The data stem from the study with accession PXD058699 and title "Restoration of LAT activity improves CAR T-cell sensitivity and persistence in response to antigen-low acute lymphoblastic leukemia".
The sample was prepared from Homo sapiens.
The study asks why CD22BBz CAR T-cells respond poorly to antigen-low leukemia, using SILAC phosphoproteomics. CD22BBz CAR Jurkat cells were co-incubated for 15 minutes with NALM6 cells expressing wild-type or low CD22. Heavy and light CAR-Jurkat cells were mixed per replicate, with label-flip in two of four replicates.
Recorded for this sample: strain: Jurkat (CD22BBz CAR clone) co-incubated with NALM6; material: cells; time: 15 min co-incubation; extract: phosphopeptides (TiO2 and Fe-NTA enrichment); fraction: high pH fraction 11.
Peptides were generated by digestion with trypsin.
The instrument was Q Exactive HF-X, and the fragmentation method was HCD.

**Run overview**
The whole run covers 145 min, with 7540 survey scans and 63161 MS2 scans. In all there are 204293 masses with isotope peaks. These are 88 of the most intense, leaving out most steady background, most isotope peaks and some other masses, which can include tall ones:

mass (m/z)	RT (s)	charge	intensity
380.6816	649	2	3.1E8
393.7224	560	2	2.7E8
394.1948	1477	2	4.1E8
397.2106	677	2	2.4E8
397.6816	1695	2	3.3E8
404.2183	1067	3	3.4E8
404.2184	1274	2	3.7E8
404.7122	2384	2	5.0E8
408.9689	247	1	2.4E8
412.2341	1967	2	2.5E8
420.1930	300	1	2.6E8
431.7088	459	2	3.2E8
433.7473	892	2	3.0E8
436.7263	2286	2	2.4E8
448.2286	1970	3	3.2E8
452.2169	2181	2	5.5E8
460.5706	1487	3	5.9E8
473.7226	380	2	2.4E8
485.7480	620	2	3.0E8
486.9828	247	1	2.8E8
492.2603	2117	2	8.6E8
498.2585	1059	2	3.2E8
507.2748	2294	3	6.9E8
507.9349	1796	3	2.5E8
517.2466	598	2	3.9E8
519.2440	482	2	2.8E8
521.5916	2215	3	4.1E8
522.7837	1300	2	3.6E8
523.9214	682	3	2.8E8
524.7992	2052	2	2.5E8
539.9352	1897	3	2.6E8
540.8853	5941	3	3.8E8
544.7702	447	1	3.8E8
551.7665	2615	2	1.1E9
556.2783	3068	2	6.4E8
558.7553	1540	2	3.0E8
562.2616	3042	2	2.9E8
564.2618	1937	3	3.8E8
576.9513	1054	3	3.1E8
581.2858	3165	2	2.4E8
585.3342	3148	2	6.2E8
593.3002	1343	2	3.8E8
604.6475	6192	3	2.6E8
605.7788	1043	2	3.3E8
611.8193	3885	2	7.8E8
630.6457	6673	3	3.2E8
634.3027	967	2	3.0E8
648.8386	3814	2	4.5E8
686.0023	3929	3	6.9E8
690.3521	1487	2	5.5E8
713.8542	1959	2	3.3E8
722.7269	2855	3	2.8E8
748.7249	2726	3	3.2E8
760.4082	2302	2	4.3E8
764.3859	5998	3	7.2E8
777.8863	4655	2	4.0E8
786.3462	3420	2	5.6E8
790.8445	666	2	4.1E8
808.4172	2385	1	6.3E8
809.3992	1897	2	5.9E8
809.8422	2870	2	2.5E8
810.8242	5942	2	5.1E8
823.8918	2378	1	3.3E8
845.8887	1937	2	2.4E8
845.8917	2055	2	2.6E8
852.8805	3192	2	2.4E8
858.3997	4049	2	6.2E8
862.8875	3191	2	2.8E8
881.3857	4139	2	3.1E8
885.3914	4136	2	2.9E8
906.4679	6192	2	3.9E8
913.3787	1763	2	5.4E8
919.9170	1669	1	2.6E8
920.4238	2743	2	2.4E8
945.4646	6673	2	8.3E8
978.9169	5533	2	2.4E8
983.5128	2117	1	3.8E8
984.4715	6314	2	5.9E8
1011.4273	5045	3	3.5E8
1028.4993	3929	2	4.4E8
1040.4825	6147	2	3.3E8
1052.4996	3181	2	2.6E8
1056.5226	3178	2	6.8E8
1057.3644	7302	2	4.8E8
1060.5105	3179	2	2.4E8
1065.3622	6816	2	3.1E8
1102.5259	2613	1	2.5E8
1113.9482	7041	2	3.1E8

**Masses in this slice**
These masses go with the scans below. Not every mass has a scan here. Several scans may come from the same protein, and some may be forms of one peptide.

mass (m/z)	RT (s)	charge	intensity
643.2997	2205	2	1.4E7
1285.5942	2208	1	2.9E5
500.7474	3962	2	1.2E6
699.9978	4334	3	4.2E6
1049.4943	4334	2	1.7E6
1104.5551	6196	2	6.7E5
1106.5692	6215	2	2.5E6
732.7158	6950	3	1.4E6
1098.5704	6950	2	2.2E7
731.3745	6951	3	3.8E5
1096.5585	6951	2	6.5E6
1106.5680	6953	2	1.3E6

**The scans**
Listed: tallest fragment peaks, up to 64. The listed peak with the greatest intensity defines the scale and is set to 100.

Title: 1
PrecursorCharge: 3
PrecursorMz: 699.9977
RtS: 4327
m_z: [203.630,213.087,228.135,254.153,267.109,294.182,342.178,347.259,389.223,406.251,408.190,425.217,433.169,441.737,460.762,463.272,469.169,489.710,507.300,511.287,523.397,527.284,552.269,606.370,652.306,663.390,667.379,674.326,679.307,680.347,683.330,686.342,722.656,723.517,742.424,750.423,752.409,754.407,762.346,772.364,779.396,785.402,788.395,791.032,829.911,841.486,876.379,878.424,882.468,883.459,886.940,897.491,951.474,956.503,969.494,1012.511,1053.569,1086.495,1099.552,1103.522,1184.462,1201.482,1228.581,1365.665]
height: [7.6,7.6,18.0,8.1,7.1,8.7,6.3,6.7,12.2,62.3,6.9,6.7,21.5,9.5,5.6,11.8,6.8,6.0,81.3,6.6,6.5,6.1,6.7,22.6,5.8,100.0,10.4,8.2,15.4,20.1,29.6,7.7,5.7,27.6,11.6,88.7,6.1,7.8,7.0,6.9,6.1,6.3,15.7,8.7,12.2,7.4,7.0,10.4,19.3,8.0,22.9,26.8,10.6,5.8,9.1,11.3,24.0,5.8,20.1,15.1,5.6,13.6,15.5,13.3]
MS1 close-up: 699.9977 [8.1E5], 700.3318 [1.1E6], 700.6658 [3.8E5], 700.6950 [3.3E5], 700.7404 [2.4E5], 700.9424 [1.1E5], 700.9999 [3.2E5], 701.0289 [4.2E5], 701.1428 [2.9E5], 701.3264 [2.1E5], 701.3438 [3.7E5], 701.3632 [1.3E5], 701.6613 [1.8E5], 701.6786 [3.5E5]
Labelled peaks: 406.25 (y3 +PQR[+6.0201]); 203.63 (y3^2); 507.30 (y4 +T); 254.15 (y4^2); 606.37 (y5 +V); 663.39 (y6 +G); 750.42 (y7 +S); 897.49 (y8 +F); 1012.51 (y9 +D); 1099.55 (y10 +S); 1228.58 (y11 +E); 1365.67 (y12 +H); 683.33 (y12^2); 788.40 (y14^2 +PL); 228.14 (b3 +GGL); 342.18 (b4 +N); 1201.48 (b11); 389.22 (y3-NH3); 674.33 (y12-H2O^2); 779.40 (y14-H2O^2); 829.91 (y15-H3PO4^2); 886.94 (y16-H3PO4^2); 425.22 (b5-H3PO4); 1103.52 (b11-H3PO4); 1184.46 (b11-NH3); 267.11 (int. HE); 469.17 (int. HESD); 679.31 (int. PLHESD)
Shortlist:
#1 GGLNT[+79.9663]PLHESDFSGVTPQR[+6.0201] (very high, 99%)
Source protein: Cell division cycle 5-like protein (CDC5L, Q99459)

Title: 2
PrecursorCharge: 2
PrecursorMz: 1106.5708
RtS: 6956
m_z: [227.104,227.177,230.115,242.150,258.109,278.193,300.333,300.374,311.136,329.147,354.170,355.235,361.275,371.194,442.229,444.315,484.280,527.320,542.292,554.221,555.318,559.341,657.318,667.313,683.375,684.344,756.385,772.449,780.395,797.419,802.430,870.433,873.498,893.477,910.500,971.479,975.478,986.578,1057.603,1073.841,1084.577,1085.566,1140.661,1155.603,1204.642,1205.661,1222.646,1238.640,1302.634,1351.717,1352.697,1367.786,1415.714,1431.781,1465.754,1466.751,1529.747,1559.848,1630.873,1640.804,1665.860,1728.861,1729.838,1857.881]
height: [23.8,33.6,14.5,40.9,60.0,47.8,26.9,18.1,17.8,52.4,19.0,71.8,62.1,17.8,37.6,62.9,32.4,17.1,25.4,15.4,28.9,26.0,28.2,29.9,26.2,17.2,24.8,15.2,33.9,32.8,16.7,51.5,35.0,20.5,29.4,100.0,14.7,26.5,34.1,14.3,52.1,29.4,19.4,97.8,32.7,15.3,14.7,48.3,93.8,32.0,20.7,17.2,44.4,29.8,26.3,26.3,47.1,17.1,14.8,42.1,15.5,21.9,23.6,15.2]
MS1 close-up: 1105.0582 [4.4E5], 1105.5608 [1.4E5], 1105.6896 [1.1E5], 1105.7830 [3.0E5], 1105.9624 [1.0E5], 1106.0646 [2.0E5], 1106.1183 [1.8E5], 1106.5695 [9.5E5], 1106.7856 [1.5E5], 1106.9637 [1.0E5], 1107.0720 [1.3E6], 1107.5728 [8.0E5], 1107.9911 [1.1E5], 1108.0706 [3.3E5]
Labelled peaks: 361.28 (y3 +PLK[+4.0251]); 542.29 (y4 +T[+79.9663]); 657.32 (y5 +D); 756.39 (y6 +V); 870.43 (y7 +N); 971.48 (y8 +T); 1084.58 (y9 +L); 1155.60 (y10 +A); 1302.63 (y11 +M[+15.9949]); 1415.71 (y12 +L); 1529.75 (y13 +N); 1728.86 (y15 +AQ); 1857.88 (y16 +E); 227.18 (b2 +IL); 355.24 (b3 +Q); 484.28 (b4 +E); 555.32 (b5 +A); 683.38 (b6 +Q); 797.42 (b7 +N); 910.50 (b8 +L); 444.32 (y4-H3PO4); 559.34 (y5-H3PO4); 772.45 (y7-H3PO4); 873.50 (y8-H3PO4); 986.58 (y9-H3PO4); 1204.64 (y11-H3PO4); 1238.64 (y11-CH4SO); 1351.72 (y12-CH4SO); 1431.78 (y13-H3PO4); 1559.85 (y14-H3PO4); 1640.80 (y14-NH3); 1630.87 (y15-H3PO4); 780.40 (b7-NH3); 893.48 (b8-NH3); 527.32 (a5); 230.12 (int. QE-CO); 242.15 (int. LQ); 258.11 (int. QE); 311.14 (int. QEA-H2O); 329.15 (int. QEA); 371.19 (int. LQE); 442.23 (int. LQEA)
Shortlist:
#1 ILQEAQNLM[+15.9949]ALTNVDT[+79.9663]PLK[+4.0251] (very high, 99%)
Source protein: Cell division cycle 5-like protein (CDC5L, Q99459)

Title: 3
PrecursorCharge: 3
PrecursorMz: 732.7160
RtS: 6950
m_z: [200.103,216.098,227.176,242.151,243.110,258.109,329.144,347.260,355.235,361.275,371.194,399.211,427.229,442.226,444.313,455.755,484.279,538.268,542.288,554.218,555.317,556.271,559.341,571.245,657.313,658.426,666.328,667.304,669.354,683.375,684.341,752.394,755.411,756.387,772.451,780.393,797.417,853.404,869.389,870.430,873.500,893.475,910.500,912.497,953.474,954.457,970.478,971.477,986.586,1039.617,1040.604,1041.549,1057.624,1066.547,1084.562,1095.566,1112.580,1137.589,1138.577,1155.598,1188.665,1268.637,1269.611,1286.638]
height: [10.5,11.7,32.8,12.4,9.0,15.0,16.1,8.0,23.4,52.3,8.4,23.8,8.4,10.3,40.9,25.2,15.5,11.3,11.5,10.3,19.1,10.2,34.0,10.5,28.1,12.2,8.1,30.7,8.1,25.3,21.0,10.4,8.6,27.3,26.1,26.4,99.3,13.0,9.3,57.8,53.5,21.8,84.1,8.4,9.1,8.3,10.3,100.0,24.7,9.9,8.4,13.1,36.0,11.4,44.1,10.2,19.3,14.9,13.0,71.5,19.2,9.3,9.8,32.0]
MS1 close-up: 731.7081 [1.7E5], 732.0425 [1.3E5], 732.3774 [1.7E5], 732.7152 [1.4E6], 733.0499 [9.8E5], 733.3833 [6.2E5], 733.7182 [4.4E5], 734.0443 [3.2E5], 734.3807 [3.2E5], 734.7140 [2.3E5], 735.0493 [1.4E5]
Relative to scan 2, the neutral mass is about 16.00 Da lighter. Recurring here: that scan's y3, y4, y5, y6, y7, y8, y9 and y10. Shifted by that mass: that scan's y11 to 1286.64.
Labelled peaks: 361.28 (y3 +PLK[+4.0251]); 542.29 (y4 +T[+79.9663]); 657.31 (y5 +D); 756.39 (y6 +V); 870.43 (y7 +N); 971.48 (y8 +T); 1084.56 (y9 +L); 1155.60 (y10 +A); 1286.64 (y11 +M); 227.18 (b2 +IL); 355.24 (b3 +Q); 484.28 (b4 +E); 555.32 (b5 +A); 683.38 (b6 +Q); 797.42 (b7 +N); 910.50 (b8 +L); 1041.55 (b9 +M); 1112.58 (b10 +A); 444.31 (y4-H3PO4); 559.34 (y5-H3PO4); 772.45 (y7-H3PO4); 853.40 (y7-NH3); 873.50 (y8-H3PO4); 953.47 (y8-H2O); 954.46 (y8-NH3); 986.59 (y9-H3PO4); 1066.55 (y9-H2O); 1057.62 (y10-H3PO4); 1137.59 (y10-H2O); 1138.58 (y10-NH3); 1188.67 (y11-H3PO4); 1268.64 (y11-H2O); 1269.61 (y11-NH3); 780.39 (b7-NH3); 893.48 (b8-NH3); 200.10 (int. AQ); 216.10 (int. TN); 242.15 (int. LQ); 243.11 (int. QN); 258.11 (int. QE); 329.14 (int. QEA); 371.19 (int. LQE); 427.23 (int. AQNL)
Shortlist:
#1 ILQEAQNLMALTNVDT[+79.9663]PLK[+4.0251] (very high, 99%)
Source protein: Cell division cycle 5-like protein (CDC5L, Q99459)

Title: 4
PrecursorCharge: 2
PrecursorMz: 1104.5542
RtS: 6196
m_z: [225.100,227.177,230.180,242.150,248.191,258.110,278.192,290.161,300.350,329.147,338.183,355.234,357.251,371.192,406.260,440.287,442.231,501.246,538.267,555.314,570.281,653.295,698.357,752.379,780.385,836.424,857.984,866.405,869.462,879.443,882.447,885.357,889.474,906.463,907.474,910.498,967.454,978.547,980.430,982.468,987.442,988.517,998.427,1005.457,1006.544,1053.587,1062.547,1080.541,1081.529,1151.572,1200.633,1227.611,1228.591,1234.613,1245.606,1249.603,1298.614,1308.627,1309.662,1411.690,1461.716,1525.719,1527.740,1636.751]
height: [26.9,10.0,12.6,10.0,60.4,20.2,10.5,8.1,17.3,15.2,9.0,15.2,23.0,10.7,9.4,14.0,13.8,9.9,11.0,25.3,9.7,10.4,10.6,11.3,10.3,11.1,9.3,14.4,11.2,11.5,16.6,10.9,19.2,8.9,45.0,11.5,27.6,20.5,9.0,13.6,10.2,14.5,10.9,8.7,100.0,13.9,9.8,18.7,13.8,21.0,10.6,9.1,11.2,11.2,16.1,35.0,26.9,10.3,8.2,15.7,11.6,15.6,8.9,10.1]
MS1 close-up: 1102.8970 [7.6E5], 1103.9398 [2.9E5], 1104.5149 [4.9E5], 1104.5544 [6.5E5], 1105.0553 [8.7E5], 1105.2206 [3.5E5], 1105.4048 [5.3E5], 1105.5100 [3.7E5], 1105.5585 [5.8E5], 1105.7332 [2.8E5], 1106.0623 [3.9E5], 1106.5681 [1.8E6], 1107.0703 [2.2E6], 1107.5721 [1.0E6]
Against scan 2, this peptide measures about 4.03 Da lighter. Recurring here: scan 2's b2, b3, b5 and b8. Shifted by that mass: that scan's y3 to 357.25, y4 to 538.27, y5 to 653.30, y7 to 866.41, y8 to 967.45.
Labelled peaks: 357.25 (y3 +PLK); 538.27 (y4 +T[+79.9663]); 653.30 (y5 +D); 866.41 (y7 +NV); 967.45 (y8 +T); 1080.54 (y9 +L); 1151.57 (y10 +A); 1298.61 (y11 +M[+15.9949]); 1411.69 (y12 +L); 1525.72 (y13 +N); 227.18 (b2 +IL); 355.23 (b3 +Q); 555.31 (b5 +EA); 910.50 (b8 +QNL); 440.29 (y4-H3PO4); 869.46 (y8-H3PO4); 1053.59 (y10-H3PO4); 1200.63 (y11-H3PO4); 1234.61 (y11-CH4SO); 1636.75 (y14-NH3); 982.47 (y17-H2O^2); 780.39 (b7-NH3); 329.15 (int. QEA); 371.19 (int. LQE); 442.23 (int. LQEA)
Shortlist:
#1 ILQEAQNLM[+15.9949]ALTNVDT[+79.9663]PLK (very high, 99%)
Source protein: Cell division cycle 5-like protein (CDC5L, Q99459)

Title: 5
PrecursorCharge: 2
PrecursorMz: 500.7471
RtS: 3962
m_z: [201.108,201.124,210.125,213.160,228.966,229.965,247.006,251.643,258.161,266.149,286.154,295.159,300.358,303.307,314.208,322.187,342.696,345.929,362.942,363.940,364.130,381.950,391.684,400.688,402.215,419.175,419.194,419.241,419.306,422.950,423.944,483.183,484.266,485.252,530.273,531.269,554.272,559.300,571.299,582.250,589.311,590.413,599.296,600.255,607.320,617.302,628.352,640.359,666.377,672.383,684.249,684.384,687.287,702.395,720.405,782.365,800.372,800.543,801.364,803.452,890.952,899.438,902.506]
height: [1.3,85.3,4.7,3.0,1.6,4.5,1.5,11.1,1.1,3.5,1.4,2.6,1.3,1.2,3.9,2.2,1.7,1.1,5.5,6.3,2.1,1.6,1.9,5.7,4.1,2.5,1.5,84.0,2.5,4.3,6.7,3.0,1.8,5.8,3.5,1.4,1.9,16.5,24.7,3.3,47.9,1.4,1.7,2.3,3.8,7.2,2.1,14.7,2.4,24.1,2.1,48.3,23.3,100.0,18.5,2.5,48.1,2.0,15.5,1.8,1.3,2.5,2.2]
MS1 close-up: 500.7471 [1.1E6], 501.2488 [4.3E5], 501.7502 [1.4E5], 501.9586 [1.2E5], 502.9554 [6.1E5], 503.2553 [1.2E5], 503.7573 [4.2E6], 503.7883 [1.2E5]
Labelled peaks: 322.19 (y2 +FR); 419.24 (y3 +P); 600.26 (y4 +T[+79.9663]); 687.29 (y5 +S); 800.37 (y6 +L); 400.69 (y6^2); 899.44 (y7 +V); 201.12 (b2 +TV); 314.21 (b3 +L); 582.25 (b5 +ST[+79.9663]); 402.22 (y3-NH3); 251.64 (y4-H3PO4^2); 589.31 (y5-H3PO4); 295.16 (y5-H3PO4^2); 702.40 (y6-H3PO4); 782.37 (y6-H2O); 391.68 (y6-H2O^2); 213.16 (int. VL)
Shortlist:
#1 TVLST[+79.9663]PFR (very high, 98%)
Source protein: Cell division cycle 5-like protein (CDC5L, Q99459)

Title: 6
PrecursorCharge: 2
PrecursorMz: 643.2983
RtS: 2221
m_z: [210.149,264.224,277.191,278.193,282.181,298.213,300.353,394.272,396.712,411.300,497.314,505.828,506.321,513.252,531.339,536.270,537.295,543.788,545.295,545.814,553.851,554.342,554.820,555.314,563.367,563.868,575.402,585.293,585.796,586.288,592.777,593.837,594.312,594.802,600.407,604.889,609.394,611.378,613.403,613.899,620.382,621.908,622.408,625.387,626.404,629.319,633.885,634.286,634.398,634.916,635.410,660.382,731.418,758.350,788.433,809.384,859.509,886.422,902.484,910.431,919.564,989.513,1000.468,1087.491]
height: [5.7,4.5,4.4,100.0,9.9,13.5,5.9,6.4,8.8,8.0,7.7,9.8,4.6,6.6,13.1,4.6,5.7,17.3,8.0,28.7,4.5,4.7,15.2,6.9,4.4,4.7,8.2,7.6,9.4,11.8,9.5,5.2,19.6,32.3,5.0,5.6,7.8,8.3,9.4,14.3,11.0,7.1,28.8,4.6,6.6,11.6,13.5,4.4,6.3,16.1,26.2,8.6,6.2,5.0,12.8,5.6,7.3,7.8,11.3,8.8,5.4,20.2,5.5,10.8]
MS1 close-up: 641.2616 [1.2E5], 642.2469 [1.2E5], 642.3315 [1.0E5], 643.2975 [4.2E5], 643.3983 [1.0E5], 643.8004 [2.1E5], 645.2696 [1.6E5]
Labelled peaks: 278.19 (y2 +PR[+6.0201]); 629.32 (y5 +GLT[+79.9663]); 758.35 (y6 +E); 886.42 (y8 +GA); 1000.47 (y9 +N); 1087.49 (y10 +S); 592.78 (y11^2 +P); 531.34 (y5-H3PO4); 660.38 (y6-H3PO4); 731.42 (y7-H3PO4); 788.43 (y8-H3PO4); 902.48 (y9-H3PO4); 989.51 (y10-H3PO4); 543.79 (y11-H3PO4^2); 809.38 (b9-H2O); 910.43 (b10-H3PO4); 594.31 (parent-H3PO4^2); 634.29 (parent-H2O^2)
Shortlist:
#1 TPSNGAEGLT[+79.9663]PR[+6.0201] (very high, 99%)
Source protein: Cell division cycle 5-like protein (CDC5L, Q99459)

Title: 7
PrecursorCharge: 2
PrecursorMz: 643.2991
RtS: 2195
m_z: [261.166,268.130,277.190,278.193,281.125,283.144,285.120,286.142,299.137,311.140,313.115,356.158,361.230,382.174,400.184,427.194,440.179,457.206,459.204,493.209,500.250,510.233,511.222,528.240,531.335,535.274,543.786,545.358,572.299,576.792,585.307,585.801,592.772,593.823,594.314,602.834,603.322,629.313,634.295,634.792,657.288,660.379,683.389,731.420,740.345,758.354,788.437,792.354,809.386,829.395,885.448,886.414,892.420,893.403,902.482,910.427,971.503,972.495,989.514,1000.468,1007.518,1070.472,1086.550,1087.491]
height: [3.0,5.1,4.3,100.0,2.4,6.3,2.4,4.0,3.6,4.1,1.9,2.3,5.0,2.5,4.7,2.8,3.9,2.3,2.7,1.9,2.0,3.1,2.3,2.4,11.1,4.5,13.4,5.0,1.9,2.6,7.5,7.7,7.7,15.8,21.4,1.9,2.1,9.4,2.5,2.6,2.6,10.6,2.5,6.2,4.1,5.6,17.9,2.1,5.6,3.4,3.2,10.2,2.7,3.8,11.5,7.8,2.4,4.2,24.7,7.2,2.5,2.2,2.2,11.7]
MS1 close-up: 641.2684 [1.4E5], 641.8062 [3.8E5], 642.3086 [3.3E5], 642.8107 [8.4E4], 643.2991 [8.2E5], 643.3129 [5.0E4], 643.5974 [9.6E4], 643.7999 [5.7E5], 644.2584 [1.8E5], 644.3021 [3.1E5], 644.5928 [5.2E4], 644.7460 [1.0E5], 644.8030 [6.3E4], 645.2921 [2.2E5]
Same precursor as scan 6 and at about the same time. The peaks in common include scan 6's y2, y5, y6, y8, y9, y10 and y11^2.
Labelled peaks: 278.19 (y2 +PR[+6.0201]); 459.20 (y3 +T[+79.9663]); 572.30 (y4 +L); 629.31 (y5 +G); 758.35 (y6 +E); 829.40 (y7 +A); 886.41 (y8 +G); 1000.47 (y9 +N); 1087.49 (y10 +S); 592.77 (y11^2 +P); 286.14 (b3 +TPS); 400.18 (b4 +N); 457.21 (b5 +G); 528.24 (b6 +A); 657.29 (b7 +E); 261.17 (y2-NH3); 361.23 (y3-H3PO4); 531.34 (y5-H3PO4); 660.38 (y6-H3PO4); 740.35 (y6-H2O); 731.42 (y7-H3PO4); 788.44 (y8-H3PO4); 902.48 (y9-H3PO4); 989.51 (y10-H3PO4); 1070.47 (y10-NH3); 1086.55 (y11-H3PO4); 543.79 (y11-H3PO4^2); 268.13 (b3-H2O); 382.17 (b4-H2O); 440.18 (b5-NH3); 510.23 (b6-H2O); 511.22 (b6-NH3); 809.39 (b9-H2O); 910.43 (b10-H3PO4); 500.25 (a6); 594.31 (parent-H3PO4^2); 634.30 (parent-H2O^2); 634.79 (parent-NH3^2); 281.13 (int. PSN-H2O); 299.14 (int. PSN); 356.16 (int. PSNG); 427.19 (int. PSNGA)
Shortlist:
#1 TPSNGAEGLT[+79.9663]PR[+6.0201] (very high, 99%)
Source protein: Cell division cycle 5-like protein (CDC5L, Q99459)

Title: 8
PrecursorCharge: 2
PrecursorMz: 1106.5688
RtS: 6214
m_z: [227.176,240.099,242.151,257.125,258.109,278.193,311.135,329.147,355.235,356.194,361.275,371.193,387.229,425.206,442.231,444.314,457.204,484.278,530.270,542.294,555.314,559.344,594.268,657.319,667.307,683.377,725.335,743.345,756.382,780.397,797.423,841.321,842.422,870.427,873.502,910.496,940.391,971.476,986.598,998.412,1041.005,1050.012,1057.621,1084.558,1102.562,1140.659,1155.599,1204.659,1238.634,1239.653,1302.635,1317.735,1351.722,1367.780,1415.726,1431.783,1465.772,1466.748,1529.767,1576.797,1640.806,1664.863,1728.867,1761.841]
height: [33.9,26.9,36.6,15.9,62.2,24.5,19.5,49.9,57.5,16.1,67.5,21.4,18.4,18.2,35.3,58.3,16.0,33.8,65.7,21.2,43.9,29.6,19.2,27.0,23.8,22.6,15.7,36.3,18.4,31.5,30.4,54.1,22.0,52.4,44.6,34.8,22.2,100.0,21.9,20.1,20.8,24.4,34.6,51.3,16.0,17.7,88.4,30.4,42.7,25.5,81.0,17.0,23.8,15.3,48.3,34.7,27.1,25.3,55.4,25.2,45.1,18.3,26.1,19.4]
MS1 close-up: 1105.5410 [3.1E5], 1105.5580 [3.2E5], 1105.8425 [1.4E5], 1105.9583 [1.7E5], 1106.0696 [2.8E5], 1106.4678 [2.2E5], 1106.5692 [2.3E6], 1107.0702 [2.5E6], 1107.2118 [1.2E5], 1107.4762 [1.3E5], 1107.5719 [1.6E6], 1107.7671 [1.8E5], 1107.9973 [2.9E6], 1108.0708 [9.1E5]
The same precursor as scan 2, but 12 min earlier. Recurring here: scan 2's y7, y8, y9, y10, y11, y12, y13 and y15.
Labelled peaks: 361.28 (y3 +PLK[+4.0251]); 542.29 (y4 +T[+79.9663]); 657.32 (y5 +D); 756.38 (y6 +V); 870.43 (y7 +N); 971.48 (y8 +T); 1084.56 (y9 +L); 1155.60 (y10 +A); 1302.64 (y11 +M[+15.9949]); 1415.73 (y12 +L); 1529.77 (y13 +N); 1728.87 (y15 +AQ); 1050.01 (y18^2 +LQE); 227.18 (b2 +IL); 355.24 (b3 +Q); 484.28 (b4 +E); 555.31 (b5 +A); 683.38 (b6 +Q); 797.42 (b7 +N); 910.50 (b8 +L); 444.31 (y4-H3PO4); 559.34 (y5-H3PO4); 873.50 (y8-H3PO4); 986.60 (y9-H3PO4); 1057.62 (y10-H3PO4); 1204.66 (y11-H3PO4); 1238.63 (y11-CH4SO); 1317.74 (y12-H3PO4); 1351.72 (y12-CH4SO); 1431.78 (y13-H3PO4); 1465.77 (y13-CH4SO); 1640.81 (y14-NH3); 1664.86 (y15-CH4SO); 1041.01 (y18-H2O^2); 780.40 (b7-NH3); 240.10 (int. QE-H2O); 242.15 (int. LQ); 258.11 (int. QE); 311.14 (int. QEA-H2O); 329.15 (int. QEA); 356.19 (int. QNL); 371.19 (int. LQE); 442.23 (int. LQEA); 457.20 (int. QEAQ)
Shortlist:
#1 ILQEAQNLM[+15.9949]ALTNVDT[+79.9663]PLK[+4.0251] (very high, 99%)
Source protein: Cell division cycle 5-like protein (CDC5L, Q99459)

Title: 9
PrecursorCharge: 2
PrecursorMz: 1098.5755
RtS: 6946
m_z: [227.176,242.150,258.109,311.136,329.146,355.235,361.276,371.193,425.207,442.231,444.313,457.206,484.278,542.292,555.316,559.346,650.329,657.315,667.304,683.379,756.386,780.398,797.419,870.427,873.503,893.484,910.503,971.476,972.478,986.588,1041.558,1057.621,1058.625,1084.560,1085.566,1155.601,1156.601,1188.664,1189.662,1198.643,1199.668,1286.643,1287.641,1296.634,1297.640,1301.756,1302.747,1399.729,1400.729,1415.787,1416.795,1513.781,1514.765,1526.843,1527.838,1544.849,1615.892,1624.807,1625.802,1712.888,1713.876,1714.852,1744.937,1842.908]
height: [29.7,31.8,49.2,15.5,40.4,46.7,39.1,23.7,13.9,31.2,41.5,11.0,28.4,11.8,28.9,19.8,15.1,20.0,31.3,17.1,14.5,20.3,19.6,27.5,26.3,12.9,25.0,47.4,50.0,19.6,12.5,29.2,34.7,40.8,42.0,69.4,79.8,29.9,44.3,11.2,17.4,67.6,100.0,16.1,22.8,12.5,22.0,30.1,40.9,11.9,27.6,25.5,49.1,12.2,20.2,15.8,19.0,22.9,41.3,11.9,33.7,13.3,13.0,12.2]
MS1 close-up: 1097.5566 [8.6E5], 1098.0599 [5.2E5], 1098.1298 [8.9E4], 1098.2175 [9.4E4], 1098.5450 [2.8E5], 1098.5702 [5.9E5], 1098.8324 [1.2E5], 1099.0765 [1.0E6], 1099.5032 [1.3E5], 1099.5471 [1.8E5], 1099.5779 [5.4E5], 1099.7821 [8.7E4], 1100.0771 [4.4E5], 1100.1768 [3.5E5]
Same neutral mass as scan 3, at another charge and at about the same time. Recurring here: that scan's y4, y5, y6, y7, y8, y9, y10 and y11.
Labelled peaks: 361.28 (y3 +PLK[+4.0251]); 542.29 (y4 +T[+79.9663]); 657.32 (y5 +D); 756.39 (y6 +V); 870.43 (y7 +N); 971.48 (y8 +T); 1084.56 (y9 +L); 1155.60 (y10 +A); 1286.64 (y11 +M); 1399.73 (y12 +L); 1513.78 (y13 +N); 1712.89 (y15 +AQ); 227.18 (b2 +IL); 355.24 (b3 +Q); 484.28 (b4 +E); 555.32 (b5 +A); 683.38 (b6 +Q); 797.42 (b7 +N); 910.50 (b8 +L); 444.31 (y4-H3PO4); 559.35 (y5-H3PO4); 873.50 (y8-H3PO4); 986.59 (y9-H3PO4); 1057.62 (y10-H3PO4); 1188.66 (y11-H3PO4); 1301.76 (y12-H3PO4); 1415.79 (y13-H3PO4); 1624.81 (y14-NH3); 780.40 (b7-NH3); 893.48 (b8-NH3); 242.15 (int. LQ); 258.11 (int. QE); 311.14 (int. QEA-H2O); 329.15 (int. QEA); 371.19 (int. LQE); 442.23 (int. LQEA); 457.21 (int. QEAQ); 972.48 (y8 isotope); 1058.63 (y10-H3PO4 isotope); 1085.57 (y9 isotope); 1156.60 (y10 isotope); 1287.64 (y11 isotope); 1400.73 (y12 isotope); 1625.80 (y14-NH3 isotope)
Shortlist:
#1 ILQEAQNLMALTNVDT[+79.9663]PLK[+4.0251] (very high, 99%)
Source protein: Cell division cycle 5-like protein (CDC5L, Q99459)

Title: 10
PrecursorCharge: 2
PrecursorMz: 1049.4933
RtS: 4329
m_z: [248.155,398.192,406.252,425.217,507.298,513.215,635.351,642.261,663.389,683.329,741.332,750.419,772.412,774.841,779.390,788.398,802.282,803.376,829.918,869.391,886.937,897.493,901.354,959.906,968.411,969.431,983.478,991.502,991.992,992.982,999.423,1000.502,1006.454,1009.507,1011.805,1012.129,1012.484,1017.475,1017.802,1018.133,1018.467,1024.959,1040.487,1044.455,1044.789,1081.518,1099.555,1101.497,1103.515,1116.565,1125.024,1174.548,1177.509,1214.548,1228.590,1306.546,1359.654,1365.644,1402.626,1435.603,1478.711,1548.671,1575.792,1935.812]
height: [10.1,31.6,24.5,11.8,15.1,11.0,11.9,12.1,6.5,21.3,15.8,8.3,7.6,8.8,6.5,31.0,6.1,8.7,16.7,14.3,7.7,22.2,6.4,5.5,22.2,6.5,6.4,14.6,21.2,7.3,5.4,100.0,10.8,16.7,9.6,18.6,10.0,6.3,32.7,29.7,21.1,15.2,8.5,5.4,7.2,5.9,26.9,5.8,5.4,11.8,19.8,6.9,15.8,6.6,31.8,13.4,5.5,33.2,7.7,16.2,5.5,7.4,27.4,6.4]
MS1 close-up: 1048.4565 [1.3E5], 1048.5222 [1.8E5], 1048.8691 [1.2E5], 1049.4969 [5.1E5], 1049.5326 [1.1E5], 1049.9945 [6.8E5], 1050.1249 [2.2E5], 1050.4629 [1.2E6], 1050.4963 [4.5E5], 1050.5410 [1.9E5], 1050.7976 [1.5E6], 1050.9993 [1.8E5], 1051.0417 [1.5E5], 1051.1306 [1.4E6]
Same neutral mass as scan 1, in a different charge state and at about the same time. Shared peaks include scan 1's y6, y7, y8, y10, y11, y12, y12^2 and y14^2.
Labelled peaks: 406.25 (y3 +PQR[+6.0201]); 507.30 (y4 +T); 663.39 (y6 +GV); 750.42 (y7 +S); 897.49 (y8 +F); 1099.56 (y10 +SD); 1228.59 (y11 +E); 1365.64 (y12 +H); 683.33 (y12^2); 1478.71 (y13 +L); 1575.79 (y14 +P); 788.40 (y14^2); 999.42 (b9); 1435.60 (b13); 779.39 (y14-H2O^2); 829.92 (y15-H3PO4^2); 886.94 (y16-H3PO4^2); 983.48 (y17-H2O^2); 425.22 (b5-H3PO4); 635.35 (b7-H3PO4); 772.41 (b8-H3PO4); 1103.52 (b11-H3PO4); 1000.50 (parent-H3PO4^2); 1040.49 (parent-H2O^2)
Shortlist:
#1 GGLNT[+79.9663]PLHESDFSGVTPQR[+6.0201] (very high, 99%)
Source protein: Cell division cycle 5-like protein (CDC5L, Q99459)

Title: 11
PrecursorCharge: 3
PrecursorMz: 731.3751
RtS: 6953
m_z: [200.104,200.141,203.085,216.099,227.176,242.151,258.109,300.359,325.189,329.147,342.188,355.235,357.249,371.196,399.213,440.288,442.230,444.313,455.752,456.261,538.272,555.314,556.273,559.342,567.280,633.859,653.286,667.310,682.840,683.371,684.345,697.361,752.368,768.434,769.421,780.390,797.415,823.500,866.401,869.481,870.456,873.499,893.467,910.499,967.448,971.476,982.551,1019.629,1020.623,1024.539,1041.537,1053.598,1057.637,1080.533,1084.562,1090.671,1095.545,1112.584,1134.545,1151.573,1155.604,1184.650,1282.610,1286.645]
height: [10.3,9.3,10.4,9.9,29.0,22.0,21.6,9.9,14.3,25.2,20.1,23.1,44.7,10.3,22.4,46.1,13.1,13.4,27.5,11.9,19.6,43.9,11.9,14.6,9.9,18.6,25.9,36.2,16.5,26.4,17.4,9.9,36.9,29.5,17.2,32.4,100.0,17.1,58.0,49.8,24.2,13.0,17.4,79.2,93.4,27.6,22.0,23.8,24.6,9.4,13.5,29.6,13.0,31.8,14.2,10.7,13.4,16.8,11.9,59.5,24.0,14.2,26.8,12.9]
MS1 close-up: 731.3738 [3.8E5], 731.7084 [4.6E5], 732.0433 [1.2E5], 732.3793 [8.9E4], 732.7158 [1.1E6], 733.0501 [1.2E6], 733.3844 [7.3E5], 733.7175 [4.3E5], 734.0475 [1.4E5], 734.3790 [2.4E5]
Relative to scan 3, this peptide measures about 4.02 Da lighter. Recurring here: that scan's b2, b3, b5, b6, b7, b8, b9 and b10. Shifted by that mass: scan 3's y3 to 357.25, y5 to 653.29, y6 to 752.37, y7 to 866.40, y8 to 967.45.
Labelled peaks: 357.25 (y3 +PLK); 653.29 (y5 +DT[+79.9663]); 752.37 (y6 +V); 866.40 (y7 +N); 967.45 (y8 +T); 1080.53 (y9 +L); 1151.57 (y10 +A); 1282.61 (y11 +M); 227.18 (b2 +IL); 355.24 (b3 +Q); 555.31 (b5 +EA); 683.37 (b6 +Q); 797.42 (b7 +N); 910.50 (b8 +L); 1041.54 (b9 +M); 1112.58 (b10 +A); 440.29 (y4-H3PO4); 768.43 (y7-H3PO4); 869.48 (y8-H3PO4); 982.55 (y9-H3PO4); 1053.60 (y10-H3PO4); 1134.55 (y10-NH3); 567.28 (y10-H2O^2); 1184.65 (y11-H3PO4); 870.46 (y16-H3PO4^2); 780.39 (b7-NH3); 893.47 (b8-NH3); 1095.55 (b10-NH3); 769.42 (a7); 200.10 (int. AQ); 203.09 (int. MA); 216.10 (int. TN); 242.15 (int. LQ); 258.11 (int. QE); 329.15 (int. QEA); 442.23 (int. LQEA)
Shortlist:
#1 ILQEAQNLMALTNVDT[+79.9663]PLK (very high, 99%)
Source protein: Cell division cycle 5-like protein (CDC5L, Q99459)

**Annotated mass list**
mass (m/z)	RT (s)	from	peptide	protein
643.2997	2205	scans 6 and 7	TPSNGAEGLT[+79.9663]PR[+6.0201]	CDC5L
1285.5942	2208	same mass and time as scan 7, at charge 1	TPSNGAEGLT[+79.9663]PR[+6.0201]	CDC5L
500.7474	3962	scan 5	TVLST[+79.9663]PFR	CDC5L
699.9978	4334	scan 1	GGLNT[+79.9663]PLHESDFSGVTPQR[+6.0201]	CDC5L
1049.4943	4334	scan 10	GGLNT[+79.9663]PLHESDFSGVTPQR[+6.0201]	CDC5L
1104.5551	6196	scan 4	ILQEAQNLM[+15.9949]ALTNVDT[+79.9663]PLK	CDC5L
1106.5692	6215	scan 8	ILQEAQNLM[+15.9949]ALTNVDT[+79.9663]PLK[+4.0251]	CDC5L
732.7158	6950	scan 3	ILQEAQNLMALTNVDT[+79.9663]PLK[+4.0251]	CDC5L
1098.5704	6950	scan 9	ILQEAQNLMALTNVDT[+79.9663]PLK[+4.0251]	CDC5L
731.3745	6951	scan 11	ILQEAQNLMALTNVDT[+79.9663]PLK	CDC5L
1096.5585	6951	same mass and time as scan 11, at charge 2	ILQEAQNLMALTNVDT[+79.9663]PLK	CDC5L
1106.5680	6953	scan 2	ILQEAQNLM[+15.9949]ALTNVDT[+79.9663]PLK[+4.0251]	CDC5L

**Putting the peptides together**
- Scans 1, 2, 3, 4, 5, 6, 7, 8, 9, 10 and 11: 4 peptides of Cell division cycle 5-like protein (CDC5L, Q99459). These scans cover residues 362-399 and 407-426 of its 802 residues.